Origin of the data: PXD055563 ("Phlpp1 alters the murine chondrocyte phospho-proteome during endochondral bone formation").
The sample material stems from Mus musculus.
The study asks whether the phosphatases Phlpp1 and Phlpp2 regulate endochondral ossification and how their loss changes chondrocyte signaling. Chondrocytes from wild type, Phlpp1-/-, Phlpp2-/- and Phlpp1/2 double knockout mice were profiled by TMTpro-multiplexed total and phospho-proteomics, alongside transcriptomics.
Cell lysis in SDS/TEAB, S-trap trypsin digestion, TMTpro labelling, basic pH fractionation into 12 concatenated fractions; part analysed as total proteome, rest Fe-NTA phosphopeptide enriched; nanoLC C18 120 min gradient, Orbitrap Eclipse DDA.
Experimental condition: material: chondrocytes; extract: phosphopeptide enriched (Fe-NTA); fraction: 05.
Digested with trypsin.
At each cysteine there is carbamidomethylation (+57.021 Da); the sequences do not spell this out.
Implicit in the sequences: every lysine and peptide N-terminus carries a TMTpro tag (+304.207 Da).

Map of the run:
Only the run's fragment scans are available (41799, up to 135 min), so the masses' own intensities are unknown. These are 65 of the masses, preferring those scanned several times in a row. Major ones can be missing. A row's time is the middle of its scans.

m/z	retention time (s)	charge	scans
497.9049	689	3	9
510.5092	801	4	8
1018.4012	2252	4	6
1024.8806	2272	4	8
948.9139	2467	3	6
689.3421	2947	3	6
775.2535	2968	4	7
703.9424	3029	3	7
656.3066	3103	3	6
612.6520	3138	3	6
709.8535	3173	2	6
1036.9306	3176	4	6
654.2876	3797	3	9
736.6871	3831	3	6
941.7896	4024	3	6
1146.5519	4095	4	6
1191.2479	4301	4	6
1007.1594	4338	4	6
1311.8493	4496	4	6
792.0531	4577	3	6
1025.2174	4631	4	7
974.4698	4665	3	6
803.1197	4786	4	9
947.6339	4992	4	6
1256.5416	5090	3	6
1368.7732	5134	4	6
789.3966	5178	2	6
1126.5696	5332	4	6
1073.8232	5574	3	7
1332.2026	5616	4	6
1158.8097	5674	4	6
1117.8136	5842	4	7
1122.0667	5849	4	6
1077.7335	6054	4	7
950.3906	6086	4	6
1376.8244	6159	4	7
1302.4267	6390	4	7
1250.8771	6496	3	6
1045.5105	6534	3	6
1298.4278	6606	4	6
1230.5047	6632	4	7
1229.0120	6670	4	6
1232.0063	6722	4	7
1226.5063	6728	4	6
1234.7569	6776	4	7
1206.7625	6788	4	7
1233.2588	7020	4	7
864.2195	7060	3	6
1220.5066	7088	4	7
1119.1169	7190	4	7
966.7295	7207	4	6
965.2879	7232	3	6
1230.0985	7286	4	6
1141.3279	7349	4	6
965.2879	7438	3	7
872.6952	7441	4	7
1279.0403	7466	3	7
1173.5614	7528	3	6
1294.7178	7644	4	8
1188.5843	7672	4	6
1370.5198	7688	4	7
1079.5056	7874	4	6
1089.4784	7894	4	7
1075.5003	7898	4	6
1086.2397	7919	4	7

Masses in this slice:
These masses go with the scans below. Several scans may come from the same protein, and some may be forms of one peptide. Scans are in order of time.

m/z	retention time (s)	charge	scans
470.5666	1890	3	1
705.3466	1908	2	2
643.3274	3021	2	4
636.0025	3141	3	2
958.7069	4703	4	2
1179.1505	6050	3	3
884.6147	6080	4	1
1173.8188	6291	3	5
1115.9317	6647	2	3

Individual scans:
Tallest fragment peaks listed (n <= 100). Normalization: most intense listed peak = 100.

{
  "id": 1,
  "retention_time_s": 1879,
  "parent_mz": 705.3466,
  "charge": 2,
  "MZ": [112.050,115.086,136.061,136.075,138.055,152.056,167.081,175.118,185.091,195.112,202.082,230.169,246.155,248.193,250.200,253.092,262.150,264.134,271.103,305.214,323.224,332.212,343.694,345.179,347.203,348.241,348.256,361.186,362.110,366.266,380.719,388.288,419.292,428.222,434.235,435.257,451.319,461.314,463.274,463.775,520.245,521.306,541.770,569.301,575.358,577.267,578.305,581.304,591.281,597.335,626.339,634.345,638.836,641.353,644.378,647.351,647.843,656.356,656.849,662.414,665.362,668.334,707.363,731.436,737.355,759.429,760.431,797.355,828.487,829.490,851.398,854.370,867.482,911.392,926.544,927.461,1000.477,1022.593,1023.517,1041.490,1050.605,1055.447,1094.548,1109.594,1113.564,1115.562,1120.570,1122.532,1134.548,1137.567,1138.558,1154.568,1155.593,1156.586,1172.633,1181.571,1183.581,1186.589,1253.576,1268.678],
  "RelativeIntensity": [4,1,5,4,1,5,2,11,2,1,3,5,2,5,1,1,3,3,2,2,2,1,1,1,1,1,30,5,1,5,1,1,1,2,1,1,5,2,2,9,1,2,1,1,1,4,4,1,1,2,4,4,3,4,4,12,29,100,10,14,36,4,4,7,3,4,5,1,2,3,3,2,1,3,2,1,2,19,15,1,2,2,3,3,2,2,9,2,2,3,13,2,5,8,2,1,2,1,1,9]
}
What each peak is: y1 175.118, y2 246.155, y3 347.203, y4 434.235, y5 581.304, y6 668.334, b1 461.314, b2 575.358, y7-H3PO4 737.355, y8-H3PO4 851.398, b3-H3PO4 644.378, b8-H3PO4++ 569.301, precursor-H3PO4++ 656.356, intact tag 305.214
Match: RNS[Phospho]SFSTAR - high
From: SH3 and PX domain-containing protein 2A (Sh3pxd2a, O89032)

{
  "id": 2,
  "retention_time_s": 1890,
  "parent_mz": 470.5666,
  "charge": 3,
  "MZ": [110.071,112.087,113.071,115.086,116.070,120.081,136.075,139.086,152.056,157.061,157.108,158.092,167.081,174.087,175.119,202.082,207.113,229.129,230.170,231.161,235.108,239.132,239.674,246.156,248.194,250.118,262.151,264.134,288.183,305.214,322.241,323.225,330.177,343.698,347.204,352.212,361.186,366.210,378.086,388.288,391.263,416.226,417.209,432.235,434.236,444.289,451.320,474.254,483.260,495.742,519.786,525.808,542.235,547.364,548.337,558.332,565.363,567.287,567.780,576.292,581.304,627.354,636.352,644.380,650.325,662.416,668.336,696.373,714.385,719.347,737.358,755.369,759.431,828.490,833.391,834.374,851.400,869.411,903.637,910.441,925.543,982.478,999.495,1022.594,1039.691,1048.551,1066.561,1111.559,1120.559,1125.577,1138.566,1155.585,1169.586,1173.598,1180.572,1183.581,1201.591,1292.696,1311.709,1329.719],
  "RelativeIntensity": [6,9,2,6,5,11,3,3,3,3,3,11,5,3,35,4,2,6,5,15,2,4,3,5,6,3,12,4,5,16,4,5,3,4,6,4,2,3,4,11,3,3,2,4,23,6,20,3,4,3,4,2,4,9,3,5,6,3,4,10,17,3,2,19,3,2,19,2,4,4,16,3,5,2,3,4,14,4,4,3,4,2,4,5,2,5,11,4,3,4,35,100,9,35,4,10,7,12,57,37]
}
Same neutral mass as scan 1, at another charge and at about the same time. Recurring here: scan 1's y1, y2, y3, y4, y5 and y6.
What each peak is: y1 175.119, y2 246.156, y3 347.204, y4 434.236, y5 581.304, y6 668.336, b1++ 231.161, b2++ 288.183, y1-H2O 157.108, y1-NH3 158.092, y2-NH3 229.129, y3-NH3 330.177, y4-H2O 416.226, y4-NH3 417.209, y6-H2O 650.325, y7-H3PO4 737.358, y8-H3PO4 851.400, b2-NH3 558.332, b3-H3PO4 644.380, b4-H3PO4++ 366.210, b6-H3PO4++ 483.260, b7-H3PO4 1066.561, a2 547.364, immonium R-NH3 112.087, immonium F 120.081, intact tag 305.214
Match: RNS[Phospho]SFSTAR - fairly high
From: SH3 and PX domain-containing protein 2A (Sh3pxd2a, O89032)

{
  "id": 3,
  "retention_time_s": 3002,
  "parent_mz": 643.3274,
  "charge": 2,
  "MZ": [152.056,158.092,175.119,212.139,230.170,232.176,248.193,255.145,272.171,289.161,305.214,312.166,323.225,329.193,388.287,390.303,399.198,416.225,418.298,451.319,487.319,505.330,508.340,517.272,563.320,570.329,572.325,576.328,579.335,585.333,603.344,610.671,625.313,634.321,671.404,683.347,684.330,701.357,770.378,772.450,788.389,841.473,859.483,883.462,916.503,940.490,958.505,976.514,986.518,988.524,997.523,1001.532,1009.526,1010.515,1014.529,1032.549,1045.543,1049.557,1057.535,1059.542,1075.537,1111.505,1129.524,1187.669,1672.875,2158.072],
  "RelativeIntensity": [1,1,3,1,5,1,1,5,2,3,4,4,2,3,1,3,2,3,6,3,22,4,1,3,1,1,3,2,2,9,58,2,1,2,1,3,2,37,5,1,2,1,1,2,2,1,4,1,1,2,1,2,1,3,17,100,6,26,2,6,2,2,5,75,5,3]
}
What each peak is: y1 175.119, y2 272.171, y3 329.193, y4 416.225, y5 517.272, y7 701.357, b1 418.298, y1-NH3 158.092, y2-NH3 255.145, y3-NH3 312.166, y4-NH3 399.198, y7-H2O 683.347, y7-NH3 684.330, y8-H3PO4 770.378, b2-H3PO4 487.319, b4-H3PO4 671.404, b5-H3PO4 772.450, b6-H3PO4 859.483, b7-H3PO4 916.503, a1 390.303, precursor-H2O++ 634.321, intact tag 305.214
Match: LS[Phospho]PSTSGPR - high
From: Putative helicase MOV-10 (Mov10, P23249)

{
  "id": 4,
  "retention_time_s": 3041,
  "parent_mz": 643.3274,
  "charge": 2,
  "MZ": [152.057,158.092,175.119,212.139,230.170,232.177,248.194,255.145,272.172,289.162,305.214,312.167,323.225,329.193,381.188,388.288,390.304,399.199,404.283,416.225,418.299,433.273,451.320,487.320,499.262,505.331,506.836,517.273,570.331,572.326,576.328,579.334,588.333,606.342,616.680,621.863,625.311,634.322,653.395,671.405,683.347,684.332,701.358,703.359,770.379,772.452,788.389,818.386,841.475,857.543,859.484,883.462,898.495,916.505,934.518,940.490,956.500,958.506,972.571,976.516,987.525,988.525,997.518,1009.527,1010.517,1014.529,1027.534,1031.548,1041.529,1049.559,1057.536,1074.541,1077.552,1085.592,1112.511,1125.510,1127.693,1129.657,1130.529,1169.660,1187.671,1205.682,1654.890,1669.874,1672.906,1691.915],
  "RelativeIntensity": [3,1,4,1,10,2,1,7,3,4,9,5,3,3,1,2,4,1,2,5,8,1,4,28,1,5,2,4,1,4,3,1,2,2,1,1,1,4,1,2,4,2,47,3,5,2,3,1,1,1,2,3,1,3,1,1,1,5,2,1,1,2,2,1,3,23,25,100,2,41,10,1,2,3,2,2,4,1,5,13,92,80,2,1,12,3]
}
The same precursor as scan 3. Shared peaks include that scan's b1, y1, y2, y3, y4, y5 and y7.
What each peak is: y1 175.119, y2 272.172, y3 329.193, y4 416.225, y5 517.273, y7 701.358, b1 418.299, y1-NH3 158.092, y2-NH3 255.145, y3-NH3 312.167, y4-NH3 399.199, y5-H2O 499.262, y7-H2O 683.347, y7-NH3 684.332, y8-H3PO4 770.379, b2-H3PO4 487.320, b4-H3PO4 671.405, b5-H3PO4 772.452, b6-H3PO4 859.484, b7-H3PO4 916.505, a1 390.304, precursor-H2O++ 634.322, intact tag 305.214
Match: LS[Phospho]PSTSGPR - high
From: Putative helicase MOV-10 (Mov10, P23249)

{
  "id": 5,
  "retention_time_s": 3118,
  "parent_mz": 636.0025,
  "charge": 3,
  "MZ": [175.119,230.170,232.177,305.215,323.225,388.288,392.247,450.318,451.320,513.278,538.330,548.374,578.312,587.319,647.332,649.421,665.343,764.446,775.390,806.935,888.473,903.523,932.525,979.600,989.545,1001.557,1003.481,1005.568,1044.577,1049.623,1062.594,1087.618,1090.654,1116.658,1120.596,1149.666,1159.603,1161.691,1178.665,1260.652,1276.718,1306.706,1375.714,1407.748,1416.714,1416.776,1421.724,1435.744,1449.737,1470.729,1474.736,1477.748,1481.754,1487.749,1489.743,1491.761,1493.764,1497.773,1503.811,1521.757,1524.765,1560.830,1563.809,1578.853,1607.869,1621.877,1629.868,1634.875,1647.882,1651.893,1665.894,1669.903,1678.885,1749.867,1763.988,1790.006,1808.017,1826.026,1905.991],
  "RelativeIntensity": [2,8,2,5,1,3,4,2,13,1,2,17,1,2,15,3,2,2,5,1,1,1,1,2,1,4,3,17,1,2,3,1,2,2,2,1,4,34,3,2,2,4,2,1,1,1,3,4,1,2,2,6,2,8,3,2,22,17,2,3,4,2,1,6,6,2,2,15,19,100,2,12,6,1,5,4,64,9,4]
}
What each peak is: y1 451.320, y2 548.374, y3 649.421, y4 764.446, y7 1090.654, y8 1161.691, y9 1276.718, b1 392.247, y5-NH3 903.523, y11-H3PO4 1416.776, b4-H3PO4 647.332, b6-H3PO4 775.390, b7-H3PO4 888.473, b8-H3PO4 1044.577, b9-H3PO4 1159.603, b10-H3PO4 1260.652, precursor 1905.991, intact tag 305.215
Match: SAS[Phospho]DAGIRDTPK - fairly high
From: SH3 and PX domain-containing protein 2A (Sh3pxd2a, O89032)

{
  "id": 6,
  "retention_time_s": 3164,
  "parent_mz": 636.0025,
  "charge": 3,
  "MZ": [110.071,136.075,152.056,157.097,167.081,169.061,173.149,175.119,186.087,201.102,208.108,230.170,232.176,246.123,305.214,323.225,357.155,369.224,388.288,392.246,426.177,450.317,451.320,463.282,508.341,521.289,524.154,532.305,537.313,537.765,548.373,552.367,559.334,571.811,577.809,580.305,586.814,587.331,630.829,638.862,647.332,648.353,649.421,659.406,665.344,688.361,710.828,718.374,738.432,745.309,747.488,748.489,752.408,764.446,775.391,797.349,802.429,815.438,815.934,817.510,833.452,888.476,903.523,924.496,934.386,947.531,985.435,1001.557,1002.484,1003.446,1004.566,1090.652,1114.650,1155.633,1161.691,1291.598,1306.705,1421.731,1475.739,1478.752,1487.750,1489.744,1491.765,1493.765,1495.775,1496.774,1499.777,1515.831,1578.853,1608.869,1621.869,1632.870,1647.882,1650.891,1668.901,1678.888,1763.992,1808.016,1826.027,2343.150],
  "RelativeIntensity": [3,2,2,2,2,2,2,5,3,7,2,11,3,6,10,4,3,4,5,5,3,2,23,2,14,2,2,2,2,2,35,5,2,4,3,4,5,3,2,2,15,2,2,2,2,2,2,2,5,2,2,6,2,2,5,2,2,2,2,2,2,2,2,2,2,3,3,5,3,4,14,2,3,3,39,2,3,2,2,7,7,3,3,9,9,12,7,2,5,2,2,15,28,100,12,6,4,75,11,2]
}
The same precursor as scan 5. The peaks in common include that scan's b1, y1, y2, y3, y4, y7 and y8.
What each peak is: y1 451.320, y2 548.373, y3 649.421, y4 764.446, y7 1090.652, y8 1161.691, y9++ 638.862, b1 392.246, b2 463.282, b4 745.309, y5-NH3 903.523, y7-NH3++ 537.313, b3-H3PO4 532.305, b4-H3PO4 647.332, b5-H3PO4 718.374, b6-H3PO4 775.391, b7-H3PO4 888.476, b9-H3PO4++ 580.305, b10-H3PO4++ 630.829, intact tag 305.214
Match: SAS[Phospho]DAGIRDTPK - high
From: SH3 and PX domain-containing protein 2A (Sh3pxd2a, O89032)

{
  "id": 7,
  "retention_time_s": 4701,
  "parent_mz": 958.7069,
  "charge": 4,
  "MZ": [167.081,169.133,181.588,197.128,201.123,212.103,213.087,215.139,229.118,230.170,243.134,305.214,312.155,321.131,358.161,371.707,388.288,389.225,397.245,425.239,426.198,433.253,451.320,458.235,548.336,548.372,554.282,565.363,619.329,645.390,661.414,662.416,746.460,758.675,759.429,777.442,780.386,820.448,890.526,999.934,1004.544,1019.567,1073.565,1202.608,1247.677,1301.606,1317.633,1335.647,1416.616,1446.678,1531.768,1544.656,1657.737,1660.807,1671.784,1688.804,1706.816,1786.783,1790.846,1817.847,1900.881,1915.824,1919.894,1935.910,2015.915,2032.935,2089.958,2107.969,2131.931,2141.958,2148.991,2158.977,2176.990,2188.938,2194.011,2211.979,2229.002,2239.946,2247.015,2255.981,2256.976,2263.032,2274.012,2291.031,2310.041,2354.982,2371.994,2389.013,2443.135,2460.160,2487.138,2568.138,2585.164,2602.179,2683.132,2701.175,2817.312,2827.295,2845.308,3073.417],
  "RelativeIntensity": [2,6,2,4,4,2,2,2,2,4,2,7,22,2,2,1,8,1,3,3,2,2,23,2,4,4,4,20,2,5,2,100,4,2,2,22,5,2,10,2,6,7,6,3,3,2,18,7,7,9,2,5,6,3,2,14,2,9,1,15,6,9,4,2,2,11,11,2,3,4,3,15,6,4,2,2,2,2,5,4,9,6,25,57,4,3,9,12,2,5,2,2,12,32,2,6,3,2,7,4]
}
What each peak is: y1 451.320, y2 565.363, y3 662.416, y4 777.442, y4++ 389.225, y5 890.526, y6 1019.567, y8 1247.677, b3 746.460, b5 1004.544, b9 1544.656, b10 1657.737, b11 1786.783, b12 1915.824, b17 2389.013, y2-NH3 548.336, y3-NH3 645.390, y4-H2O 759.429, b6-H3PO4 1073.565, b7-H3PO4 1202.608, b8-H3PO4 1317.633, b9-H3PO4 1446.678, b10-H3PO4++ 780.386, b11-H3PO4 1688.804, b12-H3PO4 1817.847, b13-H2O++ 999.934, b14-H3PO4 2032.935, b15-H3PO4 2089.958, b16-H3PO4 2176.990, b16-H2O 2256.976, b17-H3PO4 2291.031, b17-NH3 2371.994, b19-H3PO4 2487.138, b20-H3PO4 2602.179, b20-NH3 2683.132, b20-H3PO4++ 1301.606, int PV-CO 169.133, int PV 197.128, int DI-CO 201.123, int NP 212.103, int DP 213.087, int EL-CO 215.139, int DI 229.118, int EL 243.134, int PVD 312.155, int DEL 358.161, int PVDI 425.239, int NPVD 426.198, int PVDIE 554.282, intact tag 305.214
Match: REREES[Phospho]EDELEETNGSNPVDIEIDPNK - high
From: REST corepressor 1 (Rcor1, Q8CFE3)

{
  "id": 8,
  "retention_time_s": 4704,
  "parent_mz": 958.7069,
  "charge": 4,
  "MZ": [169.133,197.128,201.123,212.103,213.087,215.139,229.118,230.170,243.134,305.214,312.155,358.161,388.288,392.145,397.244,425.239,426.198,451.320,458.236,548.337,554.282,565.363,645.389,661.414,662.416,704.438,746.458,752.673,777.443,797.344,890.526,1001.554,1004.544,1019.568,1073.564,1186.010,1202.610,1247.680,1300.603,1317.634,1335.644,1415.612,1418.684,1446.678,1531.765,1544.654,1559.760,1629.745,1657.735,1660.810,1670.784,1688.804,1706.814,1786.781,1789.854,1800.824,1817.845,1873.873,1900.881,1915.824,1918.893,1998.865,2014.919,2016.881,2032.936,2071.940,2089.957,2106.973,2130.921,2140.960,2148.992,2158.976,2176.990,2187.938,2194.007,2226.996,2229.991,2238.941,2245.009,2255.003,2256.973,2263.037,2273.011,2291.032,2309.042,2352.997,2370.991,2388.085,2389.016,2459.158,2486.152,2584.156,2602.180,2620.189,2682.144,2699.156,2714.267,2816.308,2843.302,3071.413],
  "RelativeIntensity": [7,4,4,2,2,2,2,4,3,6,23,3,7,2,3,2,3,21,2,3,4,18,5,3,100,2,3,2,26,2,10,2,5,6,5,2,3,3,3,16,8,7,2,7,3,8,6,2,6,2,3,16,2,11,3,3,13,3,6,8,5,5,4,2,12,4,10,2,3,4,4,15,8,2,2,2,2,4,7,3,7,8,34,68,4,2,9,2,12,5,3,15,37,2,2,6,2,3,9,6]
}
The same precursor as scan 7 and at about the same time. Shared peaks include that scan's b17, y1, y2, y3, y4, y5, y6 and y8.
What each peak is: y1 451.320, y2 565.363, y3 662.416, y4 777.443, y5 890.526, y6 1019.568, y8 1247.680, b3 746.458, b5 1004.544, b8 1415.612, b9 1544.654, b10 1657.735, b11 1786.781, b12 1915.824, b13 2016.881, b14 2130.921, b15 2187.938, b17 2389.016, y2-NH3 548.337, y3-NH3 645.389, y6-H2O 1001.554, b6-H3PO4 1073.564, b7-H3PO4 1202.610, b8-H3PO4 1317.634, b9-H3PO4 1446.678, b10-H3PO4 1559.760, b11-H3PO4 1688.804, b12-H3PO4 1817.845, b13-H3PO4 1918.893, b13-H2O 1998.865, b14-H3PO4 2032.936, b15-H3PO4 2089.957, b16-H3PO4 2176.990, b16-H2O 2256.973, b17-H3PO4 2291.032, b17-H2O 2370.991, b17-H2O++ 1186.010, b18-H3PO4 2388.085, b20-H3PO4 2602.180, b20-H2O 2682.144, a10 1629.745, int PV-CO 169.133, int PV 197.128, int DI-CO 201.123, int NP 212.103, int DP 213.087, int EL-CO 215.139, int DI 229.118, int EL 243.134, int PVD 312.155, int DEL 358.161, int PVDI 425.239, int NPVD 426.198, int PVDIE 554.282, intact tag 305.214
Match: REREES[Phospho]EDELEETNGSNPVDIEIDPNK - high
From: REST corepressor 1 (Rcor1, Q8CFE3)

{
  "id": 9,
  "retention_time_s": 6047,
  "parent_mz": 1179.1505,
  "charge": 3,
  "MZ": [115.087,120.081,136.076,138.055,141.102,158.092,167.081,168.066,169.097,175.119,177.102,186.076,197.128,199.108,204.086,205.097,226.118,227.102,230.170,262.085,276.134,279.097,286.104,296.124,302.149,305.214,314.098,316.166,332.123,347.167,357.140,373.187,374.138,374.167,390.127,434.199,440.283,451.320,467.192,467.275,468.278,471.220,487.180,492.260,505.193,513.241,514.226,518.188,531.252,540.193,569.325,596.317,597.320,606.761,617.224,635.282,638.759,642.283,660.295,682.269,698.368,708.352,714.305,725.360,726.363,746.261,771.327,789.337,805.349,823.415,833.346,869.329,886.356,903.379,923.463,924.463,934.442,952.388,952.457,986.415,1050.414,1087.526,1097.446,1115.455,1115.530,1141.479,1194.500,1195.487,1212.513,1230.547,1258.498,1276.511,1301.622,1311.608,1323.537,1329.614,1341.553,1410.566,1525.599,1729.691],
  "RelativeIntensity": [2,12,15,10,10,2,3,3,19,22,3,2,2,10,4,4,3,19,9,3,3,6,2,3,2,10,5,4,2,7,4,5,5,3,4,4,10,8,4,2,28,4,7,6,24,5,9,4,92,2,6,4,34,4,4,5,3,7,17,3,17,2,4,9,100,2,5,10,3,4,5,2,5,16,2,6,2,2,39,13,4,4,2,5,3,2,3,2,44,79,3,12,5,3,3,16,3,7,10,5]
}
What each peak is: y1 175.119, y3 347.167, y4 434.199, y5 531.252, y6 660.295, y7 789.337, y8 903.379, y9 1050.414, y11 1276.511, y11++ 638.759, b1 468.278, b2 597.320, b3 726.363, b4 823.415, b5 952.457, b6 1115.530, b7 1230.547, b8 1329.614, y1-NH3 158.092, y5-H2O 513.241, y5-NH3 514.226, y6-H2O 642.283, y7-H2O 771.327, y8-NH3 886.356, y9-CH4SO 986.415, y10-CH4SO 1115.455, y11-CH4SO 1212.513, y11-H2O 1258.498, y11-CH4SO++ 606.761, y12-CH4SO 1341.553, b3-H2O 708.352, b5-H2O 934.442, b8-H2O 1311.608, a1 440.283, a2 569.325, a3 698.368, a5 924.463, a6 1087.526, a8 1301.622, int PA-CO 141.102, int PA 169.097, int FG-CO 177.102, int VP 197.128, int EP-CO 199.108, int FG 205.097, int EP 227.102, int M[Oxidation]N 262.085, int AFG 276.134, int YD 279.097, int PAF 316.166, int PSGD 357.140, int PAFG 373.187, int PEM[Oxidation] 374.138, int FGFD 467.192, int PEYD 505.193, int PEM[Oxidation]NE 617.224, int PAFGFD 635.282, int PEM[Oxidation]NEE 746.261, immonium F 120.081, immonium Y 136.076, intact tag 305.214
Match: YEEPEYDVPAFGFDS[Phospho]EPEM[Oxidation]NEEPSGDR - high
From: SH3 and PX domain-containing protein 2A (Sh3pxd2a, O89032)

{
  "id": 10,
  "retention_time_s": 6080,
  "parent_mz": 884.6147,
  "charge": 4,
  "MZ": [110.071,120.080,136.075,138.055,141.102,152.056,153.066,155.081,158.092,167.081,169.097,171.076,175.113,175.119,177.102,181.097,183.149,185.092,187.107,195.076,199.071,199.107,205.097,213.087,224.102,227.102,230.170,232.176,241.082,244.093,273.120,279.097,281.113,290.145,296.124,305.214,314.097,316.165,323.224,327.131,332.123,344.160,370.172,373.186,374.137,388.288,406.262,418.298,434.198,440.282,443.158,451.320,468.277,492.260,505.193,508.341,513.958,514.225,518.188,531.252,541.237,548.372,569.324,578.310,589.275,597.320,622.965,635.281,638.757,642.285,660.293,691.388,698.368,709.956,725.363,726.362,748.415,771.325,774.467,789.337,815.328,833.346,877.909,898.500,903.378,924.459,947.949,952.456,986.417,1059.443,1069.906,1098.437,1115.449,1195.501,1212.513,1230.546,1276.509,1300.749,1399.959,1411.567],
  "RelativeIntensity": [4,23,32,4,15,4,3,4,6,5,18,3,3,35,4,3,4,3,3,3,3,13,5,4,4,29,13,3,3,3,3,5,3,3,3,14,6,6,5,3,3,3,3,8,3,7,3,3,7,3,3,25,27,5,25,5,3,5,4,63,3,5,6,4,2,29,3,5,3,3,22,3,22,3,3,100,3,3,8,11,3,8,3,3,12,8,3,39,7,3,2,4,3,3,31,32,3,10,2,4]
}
The same neutral mass as scan 9, in a different charge state. Shared peaks include scan 9's y1, y4, y5, y6, y7, y8, y11 and y11++.
What each peak is: y1 175.119, y2 290.145, y4 434.198, y5 531.252, y6 660.293, y7 789.337, y8 903.378, y11 1276.509, y11++ 638.757, b1 468.277, b2 597.320, b3 726.362, b5 952.456, b7 1230.546, y1-NH3 158.092, y2-NH3 273.120, y5-NH3 514.225, y6-H2O 642.285, y7-H2O 771.325, y9-CH4SO 986.417, y11-CH4SO 1212.513, a1 440.282, a2 569.324, a3 698.368, a5 924.459, int PA-CO 141.102, int PS-H2O 167.081, int PA 169.097, int FG-CO 177.102, int PS 185.092, int EP-CO 199.107, int FG 205.097, int EP 227.102, int NE 244.093, int YD 279.097, int PAF 316.165, int PAFG 373.186, int PEM[Oxidation] 374.137, int PEYD 505.193, int PAFGFD 635.281, immonium F 120.080, immonium Y 136.075, intact tag 305.214
Match: YEEPEYDVPAFGFDS[Phospho]EPEM[Oxidation]NEEPSGDR - high
From: SH3 and PX domain-containing protein 2A (Sh3pxd2a, O89032)

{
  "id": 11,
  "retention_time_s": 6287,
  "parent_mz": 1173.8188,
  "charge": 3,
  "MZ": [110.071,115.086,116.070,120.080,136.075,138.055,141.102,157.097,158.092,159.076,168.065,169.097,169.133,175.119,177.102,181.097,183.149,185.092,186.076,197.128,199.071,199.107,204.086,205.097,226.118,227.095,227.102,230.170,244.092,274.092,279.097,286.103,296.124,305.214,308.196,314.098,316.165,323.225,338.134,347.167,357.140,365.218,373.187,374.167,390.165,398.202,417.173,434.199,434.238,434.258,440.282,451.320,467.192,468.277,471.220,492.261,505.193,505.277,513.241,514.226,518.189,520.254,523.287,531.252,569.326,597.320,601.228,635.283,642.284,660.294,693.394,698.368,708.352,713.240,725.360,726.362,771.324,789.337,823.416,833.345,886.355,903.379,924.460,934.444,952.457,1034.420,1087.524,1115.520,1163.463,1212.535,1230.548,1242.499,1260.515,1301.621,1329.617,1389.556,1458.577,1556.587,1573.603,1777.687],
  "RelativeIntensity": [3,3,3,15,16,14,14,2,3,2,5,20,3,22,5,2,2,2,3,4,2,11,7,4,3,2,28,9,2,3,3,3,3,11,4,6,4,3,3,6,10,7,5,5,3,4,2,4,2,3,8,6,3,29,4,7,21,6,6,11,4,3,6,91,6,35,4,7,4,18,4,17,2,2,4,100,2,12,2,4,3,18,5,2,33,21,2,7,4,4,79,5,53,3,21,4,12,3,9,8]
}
Compared with scan 9, the neutral mass is about 16.00 Da lighter. Shared peaks include scan 9's b8, y1, y3, y4, y5, y6, y7 and y8. Shifted by that mass: scan 9's y9 to 1034.420, y11 to 1260.515.
What each peak is: y1 175.119, y3 347.167, y4 434.199, y5 531.252, y6 660.294, y7 789.337, y8 903.379, y9 1034.420, y10 1163.463, y11 1260.515, y12 1389.556, b1 468.277, b2 597.320, b3 726.362, b4 823.416, b5 952.457, b6 1115.520, b7 1230.548, b8 1329.617, y1-NH3 158.092, y4-NH3 417.173, y5-H2O 513.241, y5-NH3 514.226, y6-H2O 642.284, y7-H2O 771.324, y8-NH3 886.355, y11-H2O 1242.499, y13-H3PO4 1458.577, y14-H3PO4 1573.603, y16-H3PO4 1777.687, b3-H2O 708.352, b5-H2O 934.444, b7-H2O 1212.535, a1 440.282, a2 569.326, a3 698.368, a5 924.460, a6 1087.524, a8 1301.621, int PA-CO 141.102, int PS-CO 157.097, int PA 169.097, int VP-CO 169.133, int FG-CO 177.102, int PS 185.092, int VP 197.128, int EP-CO 199.107, int FG 205.097, int EP 227.102, int NE 244.092, int YD 279.097, int PAF 316.165, int PSGD 357.140, int PAFG 373.187, int PEY 390.165, int FGFD 467.192, int PEYD 505.193, int PAFGF 520.254, int PEMNE 601.228, int PAFGFD 635.283, immonium F 120.080, immonium Y 136.075, intact tag 305.214
Match: YEEPEYDVPAFGFDS[Phospho]EPEMNEEPSGDR - high
From: SH3 and PX domain-containing protein 2A (Sh3pxd2a, O89032)

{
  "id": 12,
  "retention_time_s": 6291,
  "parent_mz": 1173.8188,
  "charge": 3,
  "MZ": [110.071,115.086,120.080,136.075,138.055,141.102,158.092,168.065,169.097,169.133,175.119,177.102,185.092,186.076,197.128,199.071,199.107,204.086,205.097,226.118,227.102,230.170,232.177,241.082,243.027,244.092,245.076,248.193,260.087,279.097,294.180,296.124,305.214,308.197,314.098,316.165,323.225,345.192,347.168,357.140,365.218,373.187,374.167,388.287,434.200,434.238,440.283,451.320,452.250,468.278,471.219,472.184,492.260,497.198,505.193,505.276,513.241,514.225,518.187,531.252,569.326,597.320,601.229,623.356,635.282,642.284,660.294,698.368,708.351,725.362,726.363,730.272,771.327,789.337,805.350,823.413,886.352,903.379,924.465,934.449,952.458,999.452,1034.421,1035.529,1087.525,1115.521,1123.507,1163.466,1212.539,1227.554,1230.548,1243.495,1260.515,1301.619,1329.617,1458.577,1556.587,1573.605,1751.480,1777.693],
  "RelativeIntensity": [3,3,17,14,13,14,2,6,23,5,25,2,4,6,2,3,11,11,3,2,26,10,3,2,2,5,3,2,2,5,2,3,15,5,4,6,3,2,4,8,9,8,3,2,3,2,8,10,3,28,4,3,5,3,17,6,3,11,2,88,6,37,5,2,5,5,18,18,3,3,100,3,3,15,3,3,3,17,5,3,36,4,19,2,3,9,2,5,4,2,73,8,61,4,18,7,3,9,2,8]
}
The same precursor as scan 11 and at about the same time. Shared peaks include that scan's y4, y5, y6, y7, y8, y9, y10 and y11.
What each peak is: y1 175.119, y3 347.168, y4 434.200, y5 531.252, y6 660.294, y7 789.337, y8 903.379, y9 1034.421, y10 1163.466, y11 1260.515, b1 468.278, b2 597.320, b3 726.363, b4 823.413, b5 952.458, b6 1115.521, b7 1230.548, b8 1329.617, y1-NH3 158.092, y5-H2O 513.241, y5-NH3 514.225, y6-H2O 642.284, y7-H2O 771.327, y8-NH3 886.352, y11-NH3 1243.495, y13-H3PO4 1458.577, y14-H3PO4 1573.605, y16-H3PO4 1777.693, b3-H2O 708.351, b5-H2O 934.449, b7-H2O 1212.539, a1 440.283, a2 569.326, a3 698.368, a5 924.465, a6 1087.525, a8 1301.619, int PA-CO 141.102, int PA 169.097, int VP-CO 169.133, int FG-CO 177.102, int PS 185.092, int VP 197.128, int EP-CO 199.107, int FG 205.097, int EP 227.102, int NE 244.092, int SGD 260.087, int YD 279.097, int PAF 316.165, int PSGD 357.140, int PAFG 373.187, int PEMN 472.184, int PEYD 505.193, int PEMNE 601.229, int PAFGFD 635.282, int PEMNEE 730.272, immonium F 120.080, immonium Y 136.075, intact tag 305.214
Match: YEEPEYDVPAFGFDS[Phospho]EPEMNEEPSGDR - high
From: SH3 and PX domain-containing protein 2A (Sh3pxd2a, O89032)

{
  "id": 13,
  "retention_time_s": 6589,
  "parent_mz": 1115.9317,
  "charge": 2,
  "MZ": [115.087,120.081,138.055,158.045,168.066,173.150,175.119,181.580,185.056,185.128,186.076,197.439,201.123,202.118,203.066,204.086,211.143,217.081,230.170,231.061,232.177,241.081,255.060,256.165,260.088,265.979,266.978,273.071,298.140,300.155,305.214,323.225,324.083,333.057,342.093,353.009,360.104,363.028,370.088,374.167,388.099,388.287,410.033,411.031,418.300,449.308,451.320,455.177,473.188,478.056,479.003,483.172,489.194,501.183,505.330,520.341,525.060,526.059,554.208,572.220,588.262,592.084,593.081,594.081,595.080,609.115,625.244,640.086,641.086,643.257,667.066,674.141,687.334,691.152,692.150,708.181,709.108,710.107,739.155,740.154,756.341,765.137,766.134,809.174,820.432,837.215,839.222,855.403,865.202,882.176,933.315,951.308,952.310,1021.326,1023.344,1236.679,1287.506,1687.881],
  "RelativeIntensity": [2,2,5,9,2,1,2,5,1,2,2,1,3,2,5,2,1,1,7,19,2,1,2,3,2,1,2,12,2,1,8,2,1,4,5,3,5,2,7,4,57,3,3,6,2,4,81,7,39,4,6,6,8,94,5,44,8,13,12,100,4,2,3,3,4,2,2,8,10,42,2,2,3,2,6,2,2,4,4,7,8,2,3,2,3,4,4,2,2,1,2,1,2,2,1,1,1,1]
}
What each peak is: no assignments
Match: not identified

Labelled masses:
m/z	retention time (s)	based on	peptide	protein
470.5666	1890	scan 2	RNS[Phospho]SFSTAR	Sh3pxd2a
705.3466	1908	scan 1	RNS[Phospho]SFSTAR	Sh3pxd2a
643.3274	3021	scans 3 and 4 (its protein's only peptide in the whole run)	LS[Phospho]PSTSGPR	Mov10 (rests on one peptide)
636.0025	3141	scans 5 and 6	SAS[Phospho]DAGIRDTPK	Sh3pxd2a
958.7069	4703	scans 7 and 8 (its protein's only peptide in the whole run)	REREES[Phospho]EDELEETNGSNPVDIEIDPNK	Rcor1 (rests on one peptide)
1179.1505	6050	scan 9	YEEPEYDVPAFGFDS[Phospho]EPEM[Oxidation]NEEPSGDR	Sh3pxd2a
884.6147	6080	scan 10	YEEPEYDVPAFGFDS[Phospho]EPEM[Oxidation]NEEPSGDR	Sh3pxd2a
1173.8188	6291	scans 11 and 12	YEEPEYDVPAFGFDS[Phospho]EPEMNEEPSGDR	Sh3pxd2a
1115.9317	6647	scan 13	unknown	-

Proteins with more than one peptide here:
- Scans 1, 2, 5, 6, 9, 10, 11 and 12: 3 peptides of SH3 and PX domain-containing protein 2A (Sh3pxd2a, O89032). These scans cover residues 552-578, 719-730 and 1005-1013 of its 1124 residues.